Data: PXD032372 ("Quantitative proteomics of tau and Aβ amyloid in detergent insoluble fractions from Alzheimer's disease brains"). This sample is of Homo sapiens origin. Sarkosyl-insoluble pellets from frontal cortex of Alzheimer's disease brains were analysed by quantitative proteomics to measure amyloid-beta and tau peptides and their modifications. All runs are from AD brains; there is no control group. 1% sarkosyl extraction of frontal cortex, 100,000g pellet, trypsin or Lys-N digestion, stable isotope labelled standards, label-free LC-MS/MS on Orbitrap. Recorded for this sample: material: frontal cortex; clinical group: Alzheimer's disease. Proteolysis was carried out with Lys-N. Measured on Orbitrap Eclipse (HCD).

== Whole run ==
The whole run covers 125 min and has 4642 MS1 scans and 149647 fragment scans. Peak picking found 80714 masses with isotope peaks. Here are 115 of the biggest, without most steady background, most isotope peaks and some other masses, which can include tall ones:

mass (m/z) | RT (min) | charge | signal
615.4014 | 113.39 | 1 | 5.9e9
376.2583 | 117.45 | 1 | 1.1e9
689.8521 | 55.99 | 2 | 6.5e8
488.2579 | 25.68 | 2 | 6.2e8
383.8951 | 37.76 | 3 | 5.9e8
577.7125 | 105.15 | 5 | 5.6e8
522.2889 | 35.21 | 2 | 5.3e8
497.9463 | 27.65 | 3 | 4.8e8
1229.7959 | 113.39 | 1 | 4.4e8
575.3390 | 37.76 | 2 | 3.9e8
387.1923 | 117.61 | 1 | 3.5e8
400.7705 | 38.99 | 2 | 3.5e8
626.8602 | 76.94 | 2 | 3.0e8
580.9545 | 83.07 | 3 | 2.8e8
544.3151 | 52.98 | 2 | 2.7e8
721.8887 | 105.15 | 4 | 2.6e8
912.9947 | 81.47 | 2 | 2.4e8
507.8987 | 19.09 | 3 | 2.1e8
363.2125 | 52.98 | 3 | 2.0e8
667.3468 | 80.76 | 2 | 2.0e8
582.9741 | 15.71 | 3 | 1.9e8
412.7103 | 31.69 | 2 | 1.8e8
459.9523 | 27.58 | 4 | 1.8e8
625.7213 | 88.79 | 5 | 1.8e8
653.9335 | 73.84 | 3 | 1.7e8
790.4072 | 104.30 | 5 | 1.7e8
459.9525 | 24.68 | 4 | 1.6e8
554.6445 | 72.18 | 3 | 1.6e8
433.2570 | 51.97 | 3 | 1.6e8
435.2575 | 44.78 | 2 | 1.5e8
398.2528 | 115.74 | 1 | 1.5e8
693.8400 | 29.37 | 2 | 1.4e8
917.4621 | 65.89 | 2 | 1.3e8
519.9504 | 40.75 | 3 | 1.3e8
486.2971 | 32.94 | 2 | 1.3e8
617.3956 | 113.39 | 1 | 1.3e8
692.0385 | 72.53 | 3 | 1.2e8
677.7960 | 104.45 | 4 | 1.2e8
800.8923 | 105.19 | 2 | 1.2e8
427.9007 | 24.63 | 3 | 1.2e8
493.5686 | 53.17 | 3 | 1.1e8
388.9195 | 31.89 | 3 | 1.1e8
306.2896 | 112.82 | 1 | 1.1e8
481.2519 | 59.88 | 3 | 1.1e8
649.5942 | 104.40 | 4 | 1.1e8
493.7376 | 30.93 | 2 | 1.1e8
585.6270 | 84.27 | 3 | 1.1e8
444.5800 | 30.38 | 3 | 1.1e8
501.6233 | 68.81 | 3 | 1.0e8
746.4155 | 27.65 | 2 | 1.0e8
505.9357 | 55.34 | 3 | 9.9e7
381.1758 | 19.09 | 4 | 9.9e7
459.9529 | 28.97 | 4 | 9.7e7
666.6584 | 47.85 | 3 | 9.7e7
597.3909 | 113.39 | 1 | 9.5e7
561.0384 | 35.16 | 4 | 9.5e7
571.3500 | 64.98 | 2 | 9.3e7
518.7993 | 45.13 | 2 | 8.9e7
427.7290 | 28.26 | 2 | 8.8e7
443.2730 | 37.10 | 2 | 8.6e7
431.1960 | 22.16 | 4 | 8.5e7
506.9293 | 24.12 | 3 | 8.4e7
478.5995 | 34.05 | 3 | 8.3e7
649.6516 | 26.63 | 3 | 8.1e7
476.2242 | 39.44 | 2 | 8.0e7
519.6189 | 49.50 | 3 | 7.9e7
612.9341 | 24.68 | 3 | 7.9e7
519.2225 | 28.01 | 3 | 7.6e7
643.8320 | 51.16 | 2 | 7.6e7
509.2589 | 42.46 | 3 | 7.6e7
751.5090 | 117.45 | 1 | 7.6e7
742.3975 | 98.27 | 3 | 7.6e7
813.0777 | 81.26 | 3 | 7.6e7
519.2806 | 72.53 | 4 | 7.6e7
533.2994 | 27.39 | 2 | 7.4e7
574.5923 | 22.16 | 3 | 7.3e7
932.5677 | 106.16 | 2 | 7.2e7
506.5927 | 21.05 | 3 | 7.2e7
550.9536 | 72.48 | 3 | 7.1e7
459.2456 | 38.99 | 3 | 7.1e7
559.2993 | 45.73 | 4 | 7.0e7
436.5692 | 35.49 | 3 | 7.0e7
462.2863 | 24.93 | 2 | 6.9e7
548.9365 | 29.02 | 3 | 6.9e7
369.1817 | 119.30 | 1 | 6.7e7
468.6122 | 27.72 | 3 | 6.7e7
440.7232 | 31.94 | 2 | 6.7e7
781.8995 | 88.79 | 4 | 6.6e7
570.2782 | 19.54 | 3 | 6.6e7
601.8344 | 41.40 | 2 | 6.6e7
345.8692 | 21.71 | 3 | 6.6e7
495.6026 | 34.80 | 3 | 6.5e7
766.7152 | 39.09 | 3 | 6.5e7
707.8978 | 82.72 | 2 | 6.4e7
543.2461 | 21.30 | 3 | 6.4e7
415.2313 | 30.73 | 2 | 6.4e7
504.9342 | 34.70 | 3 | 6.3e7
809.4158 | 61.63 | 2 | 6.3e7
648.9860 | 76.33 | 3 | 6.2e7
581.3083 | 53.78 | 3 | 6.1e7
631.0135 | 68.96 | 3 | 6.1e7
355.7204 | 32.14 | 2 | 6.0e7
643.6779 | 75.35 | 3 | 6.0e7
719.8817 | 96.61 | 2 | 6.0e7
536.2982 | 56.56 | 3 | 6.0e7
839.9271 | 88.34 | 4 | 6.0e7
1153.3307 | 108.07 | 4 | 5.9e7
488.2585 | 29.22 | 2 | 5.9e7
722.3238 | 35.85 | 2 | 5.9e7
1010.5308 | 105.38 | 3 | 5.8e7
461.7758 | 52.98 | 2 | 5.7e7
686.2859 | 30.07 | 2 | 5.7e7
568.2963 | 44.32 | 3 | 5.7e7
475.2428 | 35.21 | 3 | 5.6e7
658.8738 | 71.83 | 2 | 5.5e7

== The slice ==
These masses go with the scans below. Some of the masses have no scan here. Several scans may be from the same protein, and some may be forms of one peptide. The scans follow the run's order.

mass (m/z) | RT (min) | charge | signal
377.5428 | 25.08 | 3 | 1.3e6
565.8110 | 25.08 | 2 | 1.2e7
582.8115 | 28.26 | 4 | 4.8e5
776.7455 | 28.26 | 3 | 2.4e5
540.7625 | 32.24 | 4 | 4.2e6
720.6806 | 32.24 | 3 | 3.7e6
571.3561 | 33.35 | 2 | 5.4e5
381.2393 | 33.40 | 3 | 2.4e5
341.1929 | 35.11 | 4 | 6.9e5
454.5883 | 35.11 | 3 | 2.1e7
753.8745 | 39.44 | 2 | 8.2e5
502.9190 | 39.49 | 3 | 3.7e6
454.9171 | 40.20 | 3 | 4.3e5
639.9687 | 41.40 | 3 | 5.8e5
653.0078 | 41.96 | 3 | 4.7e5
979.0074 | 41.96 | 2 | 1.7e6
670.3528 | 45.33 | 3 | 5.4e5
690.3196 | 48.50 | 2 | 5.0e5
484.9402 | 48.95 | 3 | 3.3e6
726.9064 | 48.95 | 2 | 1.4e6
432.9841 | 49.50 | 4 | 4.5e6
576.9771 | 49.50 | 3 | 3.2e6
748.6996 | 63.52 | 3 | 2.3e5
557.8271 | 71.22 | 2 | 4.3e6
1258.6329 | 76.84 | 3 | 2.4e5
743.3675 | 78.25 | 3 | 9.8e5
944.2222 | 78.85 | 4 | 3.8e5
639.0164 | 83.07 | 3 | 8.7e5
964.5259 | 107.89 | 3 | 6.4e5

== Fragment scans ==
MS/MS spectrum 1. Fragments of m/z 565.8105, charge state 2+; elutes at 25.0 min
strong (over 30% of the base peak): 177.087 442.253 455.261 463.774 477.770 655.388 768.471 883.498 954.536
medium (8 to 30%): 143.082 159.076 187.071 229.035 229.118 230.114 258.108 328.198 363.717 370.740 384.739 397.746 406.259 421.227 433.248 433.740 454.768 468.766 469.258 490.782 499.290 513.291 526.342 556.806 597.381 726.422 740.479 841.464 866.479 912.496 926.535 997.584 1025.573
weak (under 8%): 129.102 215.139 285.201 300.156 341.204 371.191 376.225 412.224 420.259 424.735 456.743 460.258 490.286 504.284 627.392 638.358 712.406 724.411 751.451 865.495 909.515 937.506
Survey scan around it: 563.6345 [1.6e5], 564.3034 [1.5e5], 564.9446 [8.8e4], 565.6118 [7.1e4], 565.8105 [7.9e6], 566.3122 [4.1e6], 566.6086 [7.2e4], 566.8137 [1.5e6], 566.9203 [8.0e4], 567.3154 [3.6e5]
Explained peaks:
mz,ion
177.09,y2 +AS
285.20,b2 +KR
526.34,b4 +LQ
655.39,b5 +E
328.20,b5++
768.47,b6 +L
384.74,b6++
883.50,b7 +D
442.25,b7++
954.54,b8 +A
477.77,b8++
1025.57,b9 +A
513.29,b9++
159.08,y2-H2O
230.11,y3-H2O
638.36,b5-NH3
751.45,b6-NH3
376.23,b6-NH3++
865.50,b7-H2O
866.48,b7-NH3
433.25,b7-H2O++
433.74,b7-NH3++
937.51,b8-NH3
468.77,b8-H2O++
469.26,b8-NH3++
504.28,b9-H2O++
627.39,a5
740.48,a6
926.54,a8
997.58,a9
556.81,prec-H2O++
143.08,internal AA
187.07,internal DA
229.12,internal LD
258.11,internal QE
300.16,internal LDA
371.19,internal LQE
What it could be:
- KRLQELDAAS 99%

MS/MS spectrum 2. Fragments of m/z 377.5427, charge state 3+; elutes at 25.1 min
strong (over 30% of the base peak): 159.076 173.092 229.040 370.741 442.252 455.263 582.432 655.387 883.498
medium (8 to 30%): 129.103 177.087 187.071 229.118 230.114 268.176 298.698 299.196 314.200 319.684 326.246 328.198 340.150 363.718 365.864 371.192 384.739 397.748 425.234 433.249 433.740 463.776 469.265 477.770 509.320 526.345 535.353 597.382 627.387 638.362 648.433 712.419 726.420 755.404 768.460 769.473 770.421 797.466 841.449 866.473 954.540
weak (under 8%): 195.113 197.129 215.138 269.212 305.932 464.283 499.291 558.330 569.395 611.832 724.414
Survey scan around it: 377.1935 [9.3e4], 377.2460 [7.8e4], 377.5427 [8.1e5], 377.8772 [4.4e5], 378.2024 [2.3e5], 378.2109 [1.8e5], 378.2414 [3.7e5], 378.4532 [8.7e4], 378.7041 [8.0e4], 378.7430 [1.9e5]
Same neutral mass as scan 1, in a different charge state and at about the same time. The peaks in common include that scan's b5, b5++, b6++, b7, b7++, b8, b8++ and y2.
Explained peaks:
mz,ion
177.09,y2 +AS
526.35,b4
655.39,b5 +E
328.20,b5++
384.74,b6++ +L
883.50,b7 +D
442.25,b7++
954.54,b8 +A
477.77,b8++
159.08,y2-H2O
230.11,y3-H2O
268.18,b2-NH3
509.32,b4-NH3
638.36,b5-NH3
319.68,b5-NH3++
866.47,b7-NH3
433.25,b7-H2O++
433.74,b7-NH3++
187.07,internal DA
229.12,internal LD
371.19,internal LQE
What it could be:
- KRLQELDAAS 99%

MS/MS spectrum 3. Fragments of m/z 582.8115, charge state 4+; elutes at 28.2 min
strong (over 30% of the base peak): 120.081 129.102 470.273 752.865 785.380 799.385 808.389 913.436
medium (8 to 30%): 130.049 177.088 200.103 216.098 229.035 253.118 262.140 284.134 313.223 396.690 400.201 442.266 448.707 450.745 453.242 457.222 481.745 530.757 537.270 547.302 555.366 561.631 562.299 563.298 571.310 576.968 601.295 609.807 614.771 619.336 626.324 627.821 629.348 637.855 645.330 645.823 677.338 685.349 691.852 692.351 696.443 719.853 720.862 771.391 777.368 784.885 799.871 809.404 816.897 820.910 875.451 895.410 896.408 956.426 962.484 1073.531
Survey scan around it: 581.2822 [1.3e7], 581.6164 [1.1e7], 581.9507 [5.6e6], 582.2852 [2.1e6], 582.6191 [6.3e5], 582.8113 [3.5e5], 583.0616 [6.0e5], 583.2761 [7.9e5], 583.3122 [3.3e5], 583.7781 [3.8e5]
Explained peaks:
mz,ion
262.14,y2 +KD
619.34,y5 +QTK
875.45,y8 +GAQ
962.48,y9 +S
481.75,y9++
609.81,y11++ +QQ
645.33,y12++ +A
752.87,y14++ +SQ
816.90,y15++ +Q
470.27,b5
696.44,b7 +LL
1073.53,y10-NH3
537.27,y10-NH3++
601.30,y11-NH3++
808.39,y15-NH3++
453.24,b5-NH3
547.30,b11-NH3++
216.10,internal SGA
What it could be:
- KAAAQLLQSQAQQSGAQQTKKD 90%
Probable co-eluting peptide: KAIEENNNFS, 2+, precursor 583.28. Ions: y2 253.12, b3 313.22, b4 442.27, b5 571.31, b6 685.35, b8 913.44

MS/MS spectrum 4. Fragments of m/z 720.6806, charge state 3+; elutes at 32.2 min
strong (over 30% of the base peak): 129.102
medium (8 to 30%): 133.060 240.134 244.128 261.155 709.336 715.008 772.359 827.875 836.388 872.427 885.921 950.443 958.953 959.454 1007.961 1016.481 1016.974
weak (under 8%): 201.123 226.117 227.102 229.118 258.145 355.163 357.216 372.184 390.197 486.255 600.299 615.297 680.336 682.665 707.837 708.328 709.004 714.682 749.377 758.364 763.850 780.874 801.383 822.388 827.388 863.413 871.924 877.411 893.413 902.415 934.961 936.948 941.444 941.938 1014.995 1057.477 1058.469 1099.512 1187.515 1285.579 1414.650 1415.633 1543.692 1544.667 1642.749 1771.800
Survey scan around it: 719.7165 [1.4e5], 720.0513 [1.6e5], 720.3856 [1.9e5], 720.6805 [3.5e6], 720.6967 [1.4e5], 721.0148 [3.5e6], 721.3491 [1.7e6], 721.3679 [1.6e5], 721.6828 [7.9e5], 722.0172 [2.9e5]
Explained peaks:
mz,ion
133.06,y1 +N
261.16,y2 +K
390.20,y3 +E
680.34,y11++
902.42,y14++ +EEW
958.95,y15++ +L
244.13,b2 +KD
357.22,b3 +L
486.26,b4 +E
615.30,b5 +E
801.38,b6 +W
707.84,b11++
772.36,b12++ +E
836.39,b13++ +Q
885.92,b14++ +V
950.44,b15++ +E
372.18,y3-H2O
893.41,y14-H2O++
1007.96,y16-NH3++
226.12,b2-H2O
227.10,b2-NH3
763.85,b12-NH3++
827.39,b13-H2O++
827.88,b13-NH3++
877.41,b14-NH3++
941.44,b15-H2O++
941.94,b15-NH3++
714.68,prec-H2O+++
715.01,prec-NH3+++
201.12,internal DL-CO
229.12,internal DL
240.13,internal EK-H2O
258.15,internal EK
959.45,y15++ 13C
What it could be:
- KDLEEWNQRQSEQVEKN 99%

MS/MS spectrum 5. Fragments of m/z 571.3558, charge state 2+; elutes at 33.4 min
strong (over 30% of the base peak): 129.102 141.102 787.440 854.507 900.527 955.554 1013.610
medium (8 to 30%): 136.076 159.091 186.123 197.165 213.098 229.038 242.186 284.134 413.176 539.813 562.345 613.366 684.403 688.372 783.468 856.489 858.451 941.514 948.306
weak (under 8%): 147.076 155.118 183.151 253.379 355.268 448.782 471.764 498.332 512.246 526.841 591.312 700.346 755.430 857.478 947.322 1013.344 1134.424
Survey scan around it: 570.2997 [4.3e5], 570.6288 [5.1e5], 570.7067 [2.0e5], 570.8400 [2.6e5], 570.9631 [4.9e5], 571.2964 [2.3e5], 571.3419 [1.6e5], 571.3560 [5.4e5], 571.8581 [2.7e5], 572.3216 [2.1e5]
Explained peaks:
mz,ion
147.08,y2 +GA
688.37,y7
787.44,y8 +V
900.53,y9 +L
1013.61,y10 +L
242.19,b2 +KL
355.27,b3 +L
448.78,b8++
562.35,prec-H2O++
What it could be:
- KLLVQRASVGA 99%
Probable co-eluting peptide: KIVRASNGDAWVEAHG, 3+, precursor 570.63. Ions: y2 213.10, y3 284.13, y4 413.18, y5 512.25, b9 941.51

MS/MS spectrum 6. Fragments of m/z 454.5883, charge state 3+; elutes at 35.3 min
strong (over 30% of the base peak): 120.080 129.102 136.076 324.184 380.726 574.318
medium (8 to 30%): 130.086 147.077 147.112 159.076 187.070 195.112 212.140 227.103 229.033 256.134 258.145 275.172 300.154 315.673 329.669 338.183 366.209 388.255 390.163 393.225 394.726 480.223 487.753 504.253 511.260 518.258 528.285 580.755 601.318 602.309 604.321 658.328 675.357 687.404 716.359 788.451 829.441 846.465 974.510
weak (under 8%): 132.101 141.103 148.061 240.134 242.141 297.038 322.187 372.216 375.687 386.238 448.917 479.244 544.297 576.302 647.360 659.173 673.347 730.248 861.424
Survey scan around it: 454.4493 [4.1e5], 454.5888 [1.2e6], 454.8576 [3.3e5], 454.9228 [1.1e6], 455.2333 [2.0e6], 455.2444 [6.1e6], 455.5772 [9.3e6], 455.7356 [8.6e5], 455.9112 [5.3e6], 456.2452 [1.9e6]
Explained peaks:
mz,ion
147.11,y1 +K
275.17,y2 +Q
388.26,y3 +L
574.32,y5 +GE
687.40,y6 +L
528.29,b4
675.36,b5 +F
338.18,b5++
788.45,b6 +L
394.73,b6++
974.51,b8 +GE
487.75,b8++
544.30,b9++ +L
129.10,y1-H2O
130.09,y1-NH3
258.15,y2-NH3
511.26,b4-NH3
256.13,b4-NH3++
658.33,b5-NH3
329.67,b5-NH3++
479.24,b8-NH3++
647.36,a5
448.92,prec-NH3+++
300.15,internal LGE
120.08,imm F
What it could be:
- KRNEFLGELQK 99%

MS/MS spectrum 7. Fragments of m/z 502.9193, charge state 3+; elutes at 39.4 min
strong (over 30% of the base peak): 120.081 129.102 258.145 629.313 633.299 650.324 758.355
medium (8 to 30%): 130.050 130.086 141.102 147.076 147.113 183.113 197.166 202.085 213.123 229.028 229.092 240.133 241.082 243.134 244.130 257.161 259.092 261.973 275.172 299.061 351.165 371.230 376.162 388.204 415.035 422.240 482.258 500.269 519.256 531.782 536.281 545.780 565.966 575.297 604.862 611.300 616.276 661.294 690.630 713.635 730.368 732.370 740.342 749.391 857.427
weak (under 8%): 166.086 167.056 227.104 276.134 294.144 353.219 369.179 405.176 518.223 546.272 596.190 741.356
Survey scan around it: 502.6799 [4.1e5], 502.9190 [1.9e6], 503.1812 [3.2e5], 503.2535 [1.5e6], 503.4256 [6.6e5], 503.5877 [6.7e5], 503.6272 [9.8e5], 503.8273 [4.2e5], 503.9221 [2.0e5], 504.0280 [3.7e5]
Explained peaks:
mz,ion
147.11,y1 +K
275.17,y2 +Q
422.24,y3 +F
536.28,y4 +N
650.32,y5 +N
749.39,y6 +V
258.15,b2 +KE
371.23,b3 +L
500.27,b4 +E
629.31,b5 +E
758.36,b6 +E
857.43,b7 +V
129.10,y1-H2O
130.09,y1-NH3
257.16,y2-H2O
519.26,y4-NH3
633.30,y5-NH3
732.37,y6-NH3
240.13,b2-H2O
353.22,b3-H2O
482.26,b4-H2O
611.30,b5-H2O
740.34,b6-H2O
229.09,internal NN
241.08,internal EE-H2O
243.13,internal EL
259.09,internal EE
276.13,internal FQ
376.16,internal NNF
120.08,imm F
What it could be:
- KELEEEVNNFQK 98%

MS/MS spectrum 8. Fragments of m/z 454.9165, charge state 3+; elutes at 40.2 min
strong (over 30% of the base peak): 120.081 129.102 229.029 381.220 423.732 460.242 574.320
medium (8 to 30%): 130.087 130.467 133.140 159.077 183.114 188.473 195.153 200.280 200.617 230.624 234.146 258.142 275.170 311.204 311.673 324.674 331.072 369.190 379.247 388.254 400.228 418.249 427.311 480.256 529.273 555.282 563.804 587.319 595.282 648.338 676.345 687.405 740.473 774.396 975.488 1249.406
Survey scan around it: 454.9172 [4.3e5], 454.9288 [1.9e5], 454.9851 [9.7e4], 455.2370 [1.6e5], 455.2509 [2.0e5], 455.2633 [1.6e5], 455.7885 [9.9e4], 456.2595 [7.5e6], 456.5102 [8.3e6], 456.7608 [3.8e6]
Relative to scan 6, the neutral mass is about 0.98 Da heavier. The peaks in common include scan 6's y2, y3, y5 and y6. Shifted by that mass: that scan's b4 to 529.27, b5 to 676.35, b8 to 975.49.
Explained peaks:
mz,ion
275.17,y2 +QK
388.25,y3 +L
574.32,y5 +GE
687.41,y6 +L
400.23,b3 +KRN(deam)
200.62,b3++
529.27,b4 +E
676.35,b5 +F
423.73,b7++ +LG
975.49,b8 +E
129.10,y1-H2O
130.09,y1-NH3
258.14,y2-NH3
120.08,imm F
What it could be:
- KRN(deam)EFLGELQK 98%

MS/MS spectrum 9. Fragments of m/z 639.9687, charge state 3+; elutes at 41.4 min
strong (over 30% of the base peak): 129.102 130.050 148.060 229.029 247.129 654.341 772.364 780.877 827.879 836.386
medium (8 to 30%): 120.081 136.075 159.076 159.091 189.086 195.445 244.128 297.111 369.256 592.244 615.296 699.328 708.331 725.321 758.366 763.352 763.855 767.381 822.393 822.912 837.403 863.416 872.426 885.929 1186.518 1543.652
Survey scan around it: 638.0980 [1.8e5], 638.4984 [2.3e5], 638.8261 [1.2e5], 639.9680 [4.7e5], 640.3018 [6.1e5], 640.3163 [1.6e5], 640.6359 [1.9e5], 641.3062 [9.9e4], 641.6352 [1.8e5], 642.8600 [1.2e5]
Against scan 4, the neutral mass is about 242.14 Da lighter. The peaks in common include that scan's b2, b5, b12++, b13++ and b14++. Shifted by that mass: that scan's y3 to 148.06 (y1 here).
Explained peaks:
mz,ion
148.06,y1 +E
247.13,y2 +V
244.13,b2 +KD
615.30,b5 +LEE
772.36,b12++
836.39,b13++ +Q
885.93,b14++ +V
130.05,y1-H2O
1543.65,y12-H2O
699.33,b11-NH3++
763.35,b12-H2O++
763.86,b12-NH3++
827.88,b13-NH3++
159.09,imm W
What it could be:
- KDLEEWNQRQSEQVE 90%

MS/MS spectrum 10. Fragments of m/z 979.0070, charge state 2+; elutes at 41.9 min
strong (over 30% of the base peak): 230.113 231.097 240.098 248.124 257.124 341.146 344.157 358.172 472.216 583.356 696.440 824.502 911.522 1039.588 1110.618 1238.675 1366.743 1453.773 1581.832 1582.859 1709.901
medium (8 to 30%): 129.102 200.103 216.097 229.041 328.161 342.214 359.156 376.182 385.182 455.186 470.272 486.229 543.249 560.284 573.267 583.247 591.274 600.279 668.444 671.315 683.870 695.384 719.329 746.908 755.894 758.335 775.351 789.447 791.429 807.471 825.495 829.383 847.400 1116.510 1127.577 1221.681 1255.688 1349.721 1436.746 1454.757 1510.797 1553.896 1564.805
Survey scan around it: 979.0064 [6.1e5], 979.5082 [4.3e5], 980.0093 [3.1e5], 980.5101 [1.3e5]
Relative to scan 3, this peptide measures about 371.22 Da lighter. Shared peaks include that scan's b5 and b7. Shifted by that mass: that scan's y5 to 248.12 (y2 here), y9 to 591.27 (y6 here).
Explained peaks:
mz,ion
248.12,y2 +QT
376.18,y3 +Q
591.27,y6 +SGA
719.33,y7 +Q
847.40,y8 +Q
342.21,b4
470.27,b5 +Q
583.36,b6 +L
696.44,b7 +L
824.50,b8 +Q
911.52,b9 +S
1039.59,b10 +Q
1110.62,b11 +A
1238.68,b12 +Q
1366.74,b13 +Q
683.87,b13++
1453.77,b14 +S
1510.80,b15 +G
755.89,b15++
1581.83,b16 +A
791.43,b16++
1709.90,b17 +Q
230.11,y2-H2O
231.10,y2-NH3
358.17,y3-H2O
359.16,y3-NH3
486.23,y5-H2O
573.27,y6-H2O
829.38,y8-H2O
807.47,b8-NH3
1349.72,b13-NH3
1436.75,b14-NH3
746.91,b15-H2O++
1564.81,b16-NH3
668.44,a7
200.10,internal AQ
216.10,internal QS
257.12,internal QQ
328.16,internal QAQ
344.16,internal QSQ
385.18,internal GAQQ
What it could be:
- KAAAQLLQSQAQQSGAQQT 99%

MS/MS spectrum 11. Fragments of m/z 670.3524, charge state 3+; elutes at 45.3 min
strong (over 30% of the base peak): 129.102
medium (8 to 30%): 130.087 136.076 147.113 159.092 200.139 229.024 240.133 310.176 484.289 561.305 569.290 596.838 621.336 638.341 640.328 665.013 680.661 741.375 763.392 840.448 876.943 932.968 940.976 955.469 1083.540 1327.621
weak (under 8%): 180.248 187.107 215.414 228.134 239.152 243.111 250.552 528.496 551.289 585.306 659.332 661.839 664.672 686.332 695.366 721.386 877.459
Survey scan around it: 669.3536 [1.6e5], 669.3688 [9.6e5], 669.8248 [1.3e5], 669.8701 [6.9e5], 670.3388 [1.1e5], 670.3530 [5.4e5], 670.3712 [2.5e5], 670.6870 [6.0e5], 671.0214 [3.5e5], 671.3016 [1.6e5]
Explained peaks:
mz,ion
147.11,y1 +K
310.18,y2 +Y
569.29,y5 +TSA
640.33,y6 +A
741.38,y7 +T
840.45,y8 +V
955.47,y9 +D
1083.54,y10 +Q
763.39,y14++
876.94,y16++ +NI
940.98,y17++ +Q
484.29,b4
585.31,b10++
129.10,y1-H2O
130.09,y1-NH3
551.29,y5-H2O
239.15,b2-H2O
240.13,b2-NH3
664.67,prec-NH3+++
200.14,internal AK
228.13,internal NI
243.11,internal QN
136.08,imm Y
159.09,imm W
What it could be:
- KQNIAKGWQDVTATSAYK 99%

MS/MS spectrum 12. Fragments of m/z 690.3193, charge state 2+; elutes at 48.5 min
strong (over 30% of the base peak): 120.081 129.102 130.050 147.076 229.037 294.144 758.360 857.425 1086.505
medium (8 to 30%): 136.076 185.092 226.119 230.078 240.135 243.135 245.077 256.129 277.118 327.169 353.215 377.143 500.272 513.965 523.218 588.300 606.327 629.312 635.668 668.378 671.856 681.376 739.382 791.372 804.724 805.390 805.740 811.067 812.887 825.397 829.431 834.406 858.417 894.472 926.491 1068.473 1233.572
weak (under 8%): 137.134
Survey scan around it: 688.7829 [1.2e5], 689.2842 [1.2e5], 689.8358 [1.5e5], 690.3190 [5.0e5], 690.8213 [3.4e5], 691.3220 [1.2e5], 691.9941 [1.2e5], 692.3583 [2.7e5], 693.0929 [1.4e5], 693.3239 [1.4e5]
Against scan 7, the neutral mass is about 127.11 Da lighter. Shared peaks include scan 7's b4, b5, b6 and b7. Moved by the same mass: that scan's y5 to 523.22 (y4 here).
Explained peaks:
mz,ion
147.08,y1 +Q
294.14,y2 +F
523.22,y4 +NN(deam)
500.27,b4
629.31,b5 +E
758.36,b6 +E
857.43,b7 +V
1086.51,b9 +NN(deam)
1233.57,b10 +F
130.05,y1-NH3
277.12,y2-NH3
240.14,b2-H2O
353.22,b3-H2O
1068.47,b9-H2O
829.43,a7
230.08,internal NN(deam)
243.14,internal EL
377.14,internal NN(deam)F
120.08,imm F
What it could be:
- KELEEEVNN(deam)FQ 75%
- KELEEEVN(deam)NFQ 25%
These differ only in where the modification sits.

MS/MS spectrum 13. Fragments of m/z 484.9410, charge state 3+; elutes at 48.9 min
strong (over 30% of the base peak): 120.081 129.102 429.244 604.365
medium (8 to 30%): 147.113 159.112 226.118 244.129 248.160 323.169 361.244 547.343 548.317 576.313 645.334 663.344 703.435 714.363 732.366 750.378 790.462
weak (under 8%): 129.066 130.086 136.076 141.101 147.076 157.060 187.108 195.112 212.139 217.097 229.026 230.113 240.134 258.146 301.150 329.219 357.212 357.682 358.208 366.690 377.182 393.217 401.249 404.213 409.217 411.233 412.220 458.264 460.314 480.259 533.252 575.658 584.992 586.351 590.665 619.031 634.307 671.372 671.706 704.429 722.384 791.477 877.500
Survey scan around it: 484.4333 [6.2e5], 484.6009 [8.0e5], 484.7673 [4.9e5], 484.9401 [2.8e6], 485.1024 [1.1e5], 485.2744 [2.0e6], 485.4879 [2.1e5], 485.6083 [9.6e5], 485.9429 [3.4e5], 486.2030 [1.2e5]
Explained peaks:
mz,ion
147.11,y1 +K
248.16,y2 +T
361.24,y3 +I
460.31,y4 +V
547.34,y5 +S
604.37,y6 +G
703.44,y7 +V
790.46,y8 +S
877.50,y9 +S
358.21,b4
429.24,b5 +A
576.31,b6 +F
663.34,b7 +S
750.38,b8 +S
129.10,y1-H2O
130.09,y1-NH3
586.35,y6-H2O
411.23,b5-H2O
412.22,b5-NH3
645.33,b7-H2O
323.17,b7-H2O++
732.37,b8-H2O
366.69,b8-H2O++
401.25,a5
548.32,a6
722.38,a8
159.11,internal SV-CO
187.11,internal SV
226.12,internal SVG-H2O
230.11,internal ASA
244.13,internal SVG
301.15,internal ASAA
357.21,internal GSVI
377.18,internal SAAF
120.08,imm F
What it could be:
- KASAAFSSVGSVITK 99%

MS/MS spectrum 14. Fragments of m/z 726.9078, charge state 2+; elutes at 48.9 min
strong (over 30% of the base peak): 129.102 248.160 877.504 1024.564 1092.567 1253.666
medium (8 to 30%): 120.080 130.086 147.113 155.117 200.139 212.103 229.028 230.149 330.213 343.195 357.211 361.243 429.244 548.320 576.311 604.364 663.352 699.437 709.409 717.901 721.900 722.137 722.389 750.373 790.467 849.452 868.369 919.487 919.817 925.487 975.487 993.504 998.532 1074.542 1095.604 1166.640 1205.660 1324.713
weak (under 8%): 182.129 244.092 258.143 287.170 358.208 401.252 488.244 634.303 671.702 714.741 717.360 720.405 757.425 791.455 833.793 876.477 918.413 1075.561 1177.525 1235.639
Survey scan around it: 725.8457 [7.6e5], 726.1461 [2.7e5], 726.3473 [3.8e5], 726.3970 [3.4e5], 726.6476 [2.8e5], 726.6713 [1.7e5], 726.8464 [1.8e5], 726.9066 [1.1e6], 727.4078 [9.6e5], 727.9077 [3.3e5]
The same neutral mass as scan 13, at another charge and at about the same time. The peaks in common include that scan's b7, b8, y1, y2, y3, y6, y8 and y9.
Explained peaks:
mz,ion
147.11,y1 +K
248.16,y2 +T
361.24,y3 +I
604.36,y6 +GSV
790.47,y8 +SV
877.50,y9 +S
1024.56,y10 +F
1095.60,y11 +A
1166.64,y12 +A
1253.67,y13 +S
1324.71,y14 +A
200.14,b2 +KA
287.17,b3 +S
358.21,b4 +A
429.24,b5 +A
576.31,b6 +F
663.35,b7 +S
750.37,b8 +S
849.45,b9 +V
993.50,b11 +GS
1092.57,b12 +V
1205.66,b13 +I
129.10,y1-H2O
130.09,y1-NH3
230.15,y2-H2O
182.13,b2-H2O
975.49,b11-H2O
488.24,b11-H2O++
1074.54,b12-H2O
330.21,a4
401.25,a5
548.32,a6
717.90,prec-H2O++
343.20,internal VGSV
357.21,internal GSVI
120.08,imm F
What it could be:
- KASAAFSSVGSVITK 99%

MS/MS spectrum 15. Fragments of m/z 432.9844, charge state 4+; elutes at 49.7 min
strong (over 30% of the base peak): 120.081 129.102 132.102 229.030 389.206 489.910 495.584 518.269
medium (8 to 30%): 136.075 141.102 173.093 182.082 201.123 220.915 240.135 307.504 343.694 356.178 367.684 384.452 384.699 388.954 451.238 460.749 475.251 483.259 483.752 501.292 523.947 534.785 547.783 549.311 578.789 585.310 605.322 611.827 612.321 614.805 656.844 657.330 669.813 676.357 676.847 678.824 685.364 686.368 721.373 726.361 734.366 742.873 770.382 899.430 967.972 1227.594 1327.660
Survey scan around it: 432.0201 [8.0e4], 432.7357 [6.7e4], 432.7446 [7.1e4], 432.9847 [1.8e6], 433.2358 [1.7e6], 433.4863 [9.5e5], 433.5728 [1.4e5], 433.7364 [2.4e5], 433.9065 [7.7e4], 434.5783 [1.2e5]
Explained peaks:
mz,ion
132.10,y1 +L
451.24,y7++
483.26,b8++
547.78,b9++ +E
611.83,b10++ +K
685.36,b11++ +F
742.87,b12++ +D
495.58,b12+++
240.14,b2-H2O
676.36,b11-H2O++
676.85,b11-NH3++
734.37,b12-NH3++
120.08,imm F
What it could be:
- KEAEKELHEKFDLL 99%

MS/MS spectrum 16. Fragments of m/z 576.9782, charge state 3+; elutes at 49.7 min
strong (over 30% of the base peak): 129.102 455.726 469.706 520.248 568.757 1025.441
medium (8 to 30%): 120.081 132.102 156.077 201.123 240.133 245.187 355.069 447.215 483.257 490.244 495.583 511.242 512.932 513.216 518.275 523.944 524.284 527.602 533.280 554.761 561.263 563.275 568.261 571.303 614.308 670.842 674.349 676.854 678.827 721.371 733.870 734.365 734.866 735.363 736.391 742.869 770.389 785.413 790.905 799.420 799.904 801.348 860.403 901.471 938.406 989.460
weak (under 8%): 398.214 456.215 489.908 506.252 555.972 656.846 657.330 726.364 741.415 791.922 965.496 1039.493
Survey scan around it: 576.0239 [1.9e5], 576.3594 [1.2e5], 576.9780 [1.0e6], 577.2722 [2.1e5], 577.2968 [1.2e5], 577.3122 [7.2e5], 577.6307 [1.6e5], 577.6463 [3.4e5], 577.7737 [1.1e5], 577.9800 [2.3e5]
The same neutral mass as scan 15, in a different charge state and at about the same time. Shared peaks include that scan's b8++, b12++ and y1.
Explained peaks:
mz,ion
132.10,y1 +L
245.19,y2 +L
901.47,y7
736.39,y12++
965.50,b8
483.26,b8++
742.87,b12++
799.42,b13++ +L
791.92,y13-H2O++
240.13,b2-H2O
676.85,b11-NH3++
733.87,b12-H2O++
734.37,b12-NH3++
790.91,b13-NH3++
571.30,prec-NH3+++
120.08,imm F
734.87,b12-NH3++ 13C
735.36,b12-NH3++ 13C2
What it could be:
- KEAEKELHEKFDLL 90%

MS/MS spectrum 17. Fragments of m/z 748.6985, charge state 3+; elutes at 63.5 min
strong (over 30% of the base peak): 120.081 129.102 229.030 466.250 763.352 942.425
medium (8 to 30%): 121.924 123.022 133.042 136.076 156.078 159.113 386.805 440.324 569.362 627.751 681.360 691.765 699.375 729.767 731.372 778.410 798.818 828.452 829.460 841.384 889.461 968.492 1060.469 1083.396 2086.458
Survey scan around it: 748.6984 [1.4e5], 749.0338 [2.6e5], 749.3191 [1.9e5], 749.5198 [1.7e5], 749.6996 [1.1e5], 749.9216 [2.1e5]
Explained peaks:
mz,ion
681.36,y5
841.38,y6 +C(cam)
942.43,y7 +T
440.32,b4
569.36,b5 +E
828.45,b7 +C(cam)V
133.04,imm C(cam)
136.08,imm Y
What it could be:
- KLVVEC(cam)VM(ox)NNVTC(cam)TRIYE 90%

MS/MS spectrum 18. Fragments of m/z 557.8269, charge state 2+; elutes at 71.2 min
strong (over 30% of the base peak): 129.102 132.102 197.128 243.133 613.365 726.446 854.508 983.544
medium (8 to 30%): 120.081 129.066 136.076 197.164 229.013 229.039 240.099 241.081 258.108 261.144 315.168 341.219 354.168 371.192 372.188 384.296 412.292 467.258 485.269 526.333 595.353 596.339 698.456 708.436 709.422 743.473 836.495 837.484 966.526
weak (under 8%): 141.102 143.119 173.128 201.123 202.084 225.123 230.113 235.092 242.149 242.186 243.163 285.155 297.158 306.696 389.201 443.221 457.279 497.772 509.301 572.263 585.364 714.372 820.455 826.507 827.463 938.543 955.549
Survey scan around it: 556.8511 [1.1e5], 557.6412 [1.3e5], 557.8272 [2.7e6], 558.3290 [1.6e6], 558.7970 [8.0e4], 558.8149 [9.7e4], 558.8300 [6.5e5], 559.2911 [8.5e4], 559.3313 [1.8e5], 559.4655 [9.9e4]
Explained peaks:
mz,ion
132.10,y1 +L
261.14,y2 +E
389.20,y3 +Q
242.19,b2 +KL
412.29,b4 +GI
526.33,b5 +N
613.37,b6 +S
726.45,b7 +L
854.51,b8 +Q
983.54,b9 +E
243.13,y2-H2O
371.19,y3-H2O
595.35,b6-H2O
596.34,b6-NH3
708.44,b7-H2O
709.42,b7-NH3
836.50,b8-H2O
837.48,b8-NH3
966.53,b9-NH3
384.30,a4
698.46,a7
826.51,a8
955.55,a9
173.13,internal SL-CO
201.12,internal SL
202.08,internal NS
230.11,internal QE-CO
240.10,internal QE-H2O
242.15,internal LQ
258.11,internal QE
285.16,internal GIN
315.17,internal INS
372.19,internal GINS
443.22,internal NSLQ
What it could be:
- KLGINSLQEL 99%

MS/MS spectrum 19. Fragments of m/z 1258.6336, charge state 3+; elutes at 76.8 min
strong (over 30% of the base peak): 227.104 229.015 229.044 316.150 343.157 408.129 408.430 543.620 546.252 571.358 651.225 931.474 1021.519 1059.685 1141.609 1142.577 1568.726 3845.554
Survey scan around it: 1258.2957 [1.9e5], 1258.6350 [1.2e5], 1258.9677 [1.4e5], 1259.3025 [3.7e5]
Explained peaks:
mz,ion
931.47,y8
1141.61,y10 +PL
571.36,b6
1021.52,b22++
1142.58,b25-NH3++
What it could be:
- KVGGTKPAGGDFGEVLNSAANASATTTEPLPEKTQESL as its M+1 isotope 60%

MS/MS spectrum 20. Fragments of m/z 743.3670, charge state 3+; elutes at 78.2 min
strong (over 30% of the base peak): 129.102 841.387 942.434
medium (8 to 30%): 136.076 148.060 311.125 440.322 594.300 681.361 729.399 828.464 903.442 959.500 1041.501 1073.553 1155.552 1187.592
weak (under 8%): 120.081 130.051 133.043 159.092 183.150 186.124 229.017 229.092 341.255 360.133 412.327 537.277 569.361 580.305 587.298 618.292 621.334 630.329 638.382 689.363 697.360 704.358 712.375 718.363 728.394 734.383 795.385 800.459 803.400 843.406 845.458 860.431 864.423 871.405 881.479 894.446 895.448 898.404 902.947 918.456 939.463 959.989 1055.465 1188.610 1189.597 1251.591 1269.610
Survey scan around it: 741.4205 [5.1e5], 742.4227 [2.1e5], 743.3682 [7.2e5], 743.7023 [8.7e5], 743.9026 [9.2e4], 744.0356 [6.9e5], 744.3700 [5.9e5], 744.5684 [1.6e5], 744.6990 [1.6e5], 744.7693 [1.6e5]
Compared with scan 17, this peptide measures about 15.99 Da lighter. Shared peaks include that scan's b4, b5, b7, y5, y6 and y7.
Explained peaks:
mz,ion
148.06,y1 +E
311.13,y2 +Y
580.31,y4 +RI
681.36,y5 +T
841.39,y6 +C(cam)
942.43,y7 +T
1041.50,y8 +V
1155.55,y9 +N
1269.61,y10 +N
341.26,b3 +KLV
440.32,b4 +V
569.36,b5 +E
729.40,b6 +C(cam)
828.46,b7 +V
959.50,b8 +M
1073.55,b9 +N
537.28,b9++
1187.59,b10 +N
594.30,b10++
902.95,b15++
130.05,y1-H2O
1251.59,y10-H2O
712.38,b6-NH3
894.45,b15-NH3++
412.33,a4
229.09,internal NN
360.13,internal MNN
133.04,imm C(cam)
136.08,imm Y
What it could be:
- KLVVEC(cam)VMNNVTC(cam)TRIYE 99%

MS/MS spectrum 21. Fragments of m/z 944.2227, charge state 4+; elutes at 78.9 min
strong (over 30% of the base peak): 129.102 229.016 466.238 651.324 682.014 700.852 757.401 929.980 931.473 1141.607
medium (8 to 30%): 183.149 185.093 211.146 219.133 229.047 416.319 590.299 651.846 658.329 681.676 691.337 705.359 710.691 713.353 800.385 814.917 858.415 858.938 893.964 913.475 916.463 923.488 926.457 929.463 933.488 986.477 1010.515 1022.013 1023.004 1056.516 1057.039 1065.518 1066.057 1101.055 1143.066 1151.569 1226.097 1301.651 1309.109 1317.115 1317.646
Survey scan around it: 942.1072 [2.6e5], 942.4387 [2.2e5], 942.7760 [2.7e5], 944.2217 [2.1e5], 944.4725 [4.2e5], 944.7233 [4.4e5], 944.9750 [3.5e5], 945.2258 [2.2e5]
Explained peaks:
mz,ion
219.13,y2 +SL
931.47,y8
466.24,y8++
1141.61,y10 +PL
1301.65,b14
651.32,b14++
700.85,b15++ +V
757.40,b16++ +L
814.92,b17++ +N(deam)
893.96,b19++ +SA
929.46,b20++ +A
986.48,b21++ +N
1022.01,b22++ +A
681.68,b22+++
1065.52,b23++ +S
710.69,b23+++
1101.06,b24++ +A
1151.57,b25++ +T
1317.12,b28++ +TTE
913.48,y8-H2O
211.15,b2-NH3
1056.52,b23-H2O++
1143.07,b25-NH3++
682.01,b22+++ 13C
What it could be:
- KVGGTKPAGGDFGEVLN(deam)SAANASATTTEPLPEKTQESL 85%

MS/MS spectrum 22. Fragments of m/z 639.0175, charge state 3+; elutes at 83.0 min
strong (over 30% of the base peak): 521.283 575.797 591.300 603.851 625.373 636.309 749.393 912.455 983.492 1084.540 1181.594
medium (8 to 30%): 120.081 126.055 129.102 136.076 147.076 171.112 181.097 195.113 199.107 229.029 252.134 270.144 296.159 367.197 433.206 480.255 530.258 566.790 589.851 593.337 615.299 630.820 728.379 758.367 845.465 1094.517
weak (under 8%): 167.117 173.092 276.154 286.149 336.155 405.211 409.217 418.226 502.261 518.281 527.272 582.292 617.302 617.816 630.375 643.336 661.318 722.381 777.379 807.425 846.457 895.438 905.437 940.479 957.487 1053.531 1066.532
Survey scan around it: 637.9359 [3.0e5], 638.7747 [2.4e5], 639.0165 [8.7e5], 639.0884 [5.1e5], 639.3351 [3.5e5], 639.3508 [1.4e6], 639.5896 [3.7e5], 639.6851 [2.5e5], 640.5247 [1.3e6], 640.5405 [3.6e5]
Explained peaks:
mz,ion
276.15,y2 +KE
418.23,y4 +AA
630.38,y6 +VL
845.47,y8 +SQ
615.30,b5
728.38,b6 +I
957.49,b8 +QT
643.34,b11++ +LSQ
940.48,b8-NH3
1053.53,b9-NH3
527.27,b9-NH3++
What it could be:
- KVEEEIQTLSQVLAAKE 90%

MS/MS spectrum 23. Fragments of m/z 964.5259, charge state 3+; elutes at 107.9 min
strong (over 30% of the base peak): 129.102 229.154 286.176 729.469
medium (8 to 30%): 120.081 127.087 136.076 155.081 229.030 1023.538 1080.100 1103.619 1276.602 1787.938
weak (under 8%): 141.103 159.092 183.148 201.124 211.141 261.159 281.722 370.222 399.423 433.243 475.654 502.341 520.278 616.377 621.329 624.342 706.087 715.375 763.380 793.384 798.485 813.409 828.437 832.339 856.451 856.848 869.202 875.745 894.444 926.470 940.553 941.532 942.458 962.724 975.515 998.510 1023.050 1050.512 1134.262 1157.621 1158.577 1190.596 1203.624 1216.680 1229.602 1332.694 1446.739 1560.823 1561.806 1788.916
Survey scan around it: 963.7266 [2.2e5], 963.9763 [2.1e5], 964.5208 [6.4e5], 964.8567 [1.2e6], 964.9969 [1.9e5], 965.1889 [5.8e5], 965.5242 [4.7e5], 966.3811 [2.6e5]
Explained peaks:
mz,ion
229.15,y2 +PL
286.18,y3 +G
433.24,y4 +F
520.28,y5 +S
621.33,y6 +T
1561.81,y14
1788.92,y16 +LN
502.34,b4
616.38,b6 +GG
729.47,b7 +L
940.55,b9 +PN
1103.62,b10 +Y
1560.82,b14
1787.94,b16 +QV
1023.05,b18++ +KE
715.38,y13-NH3++
1158.58,y21-NH3++
127.09,internal GP-CO
155.08,internal GP
261.16,internal LF
120.08,imm F
136.08,imm Y
What it could be:
- KLFIGGLPNYLNDDQVKELLTSFGPL 99%

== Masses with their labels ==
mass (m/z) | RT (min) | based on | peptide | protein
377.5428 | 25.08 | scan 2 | KRLQELDAAS | CLTB
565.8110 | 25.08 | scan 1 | KRLQELDAAS | CLTB
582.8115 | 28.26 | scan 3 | KAAAQLLQSQAQQSGAQQTKKD | SEPTIN11
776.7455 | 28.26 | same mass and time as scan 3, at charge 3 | KAAAQLLQSQAQQSGAQQTKKD | SEPTIN11
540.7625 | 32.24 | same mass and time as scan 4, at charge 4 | KDLEEWNQRQSEQVEKN | CLTB
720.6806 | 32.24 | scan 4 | KDLEEWNQRQSEQVEKN | CLTB
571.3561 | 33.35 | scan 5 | KLLVQRASVGA | U2AF2
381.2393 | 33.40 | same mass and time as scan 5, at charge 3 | KLLVQRASVGA | U2AF2
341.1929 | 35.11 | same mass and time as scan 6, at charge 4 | KRNEFLGELQK | SEPTIN11 (or a close relative)
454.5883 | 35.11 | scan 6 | KRNEFLGELQK | SEPTIN11 (or a close relative)
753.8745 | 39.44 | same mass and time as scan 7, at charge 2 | KELEEEVNNFQK | SEPTIN11
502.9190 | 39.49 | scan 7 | KELEEEVNNFQK | SEPTIN11
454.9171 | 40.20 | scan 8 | KRN(deam)EFLGELQK | SEPTIN11 (or a close relative)
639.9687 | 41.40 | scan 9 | KDLEEWNQRQSEQVE | CLTB
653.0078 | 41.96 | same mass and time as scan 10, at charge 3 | KAAAQLLQSQAQQSGAQQT | SEPTIN11
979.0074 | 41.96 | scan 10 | KAAAQLLQSQAQQSGAQQT | SEPTIN11
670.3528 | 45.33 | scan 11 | KQNIAKGWQDVTATSAYK | TPD52
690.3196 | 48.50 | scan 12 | KELEEEVNN(deam)FQ (site uncertain) | SEPTIN11
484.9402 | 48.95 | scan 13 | KASAAFSSVGSVITK | TPD52
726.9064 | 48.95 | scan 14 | KASAAFSSVGSVITK | TPD52
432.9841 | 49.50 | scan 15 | KEAEKELHEKFDLL | SEPTIN11
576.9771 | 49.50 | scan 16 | KEAEKELHEKFDLL | SEPTIN11
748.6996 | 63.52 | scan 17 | KLVVEC(cam)VM(ox)NNVTC(cam)TRIYE | FABP5
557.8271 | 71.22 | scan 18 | KLGINSLQEL | TPD52
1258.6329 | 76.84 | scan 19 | KVGGTKPAGGDFGEVLNSAANASATTTEPLPEKTQESL as its M+1 isotope (uncertain) | TPD52, if the peptide is right
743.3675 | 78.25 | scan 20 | KLVVEC(cam)VMNNVTC(cam)TRIYE | FABP5
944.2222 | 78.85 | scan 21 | KVGGTKPAGGDFGEVLN(deam)SAANASATTTEPLPEKTQESL | TPD52
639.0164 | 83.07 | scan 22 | KVEEEIQTLSQVLAAKE | TPD52
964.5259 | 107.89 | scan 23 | KLFIGGLPNYLNDDQVKELLTSFGPL | U2AF2

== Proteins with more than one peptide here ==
- Scans 1, 2, 4 and 9: 3 peptides of Clathrin light chain B (CLTB, P09497). These scans cover residues 112-121 and 134-150 of its 229 residues.
- Scans 3, 6, 7, 8, 10, 12, 15 and 16: 6 peptides of Septin-11 (SEPTIN11, Q9NVA2). These scans cover residues 326-336, 357-370, 386-397 and 399-420 of its 429 residues. 1 of the peptides could also come from a close relative.
- Scans 5 and 23: 2 peptides of Splicing factor U2AF 65 kDa subunit (U2AF2, P26368). These scans cover residues 260-285 and 329-339 of its 475 residues.
- Scans 11, 13, 14, 18, 21 and 22: 5 peptides of Tumor protein D52 (TPD52, P55327). These scans cover residues 85-101, 110-137, 149-163 and 187-224 of its 224 residues. Scan 19 may belong here too.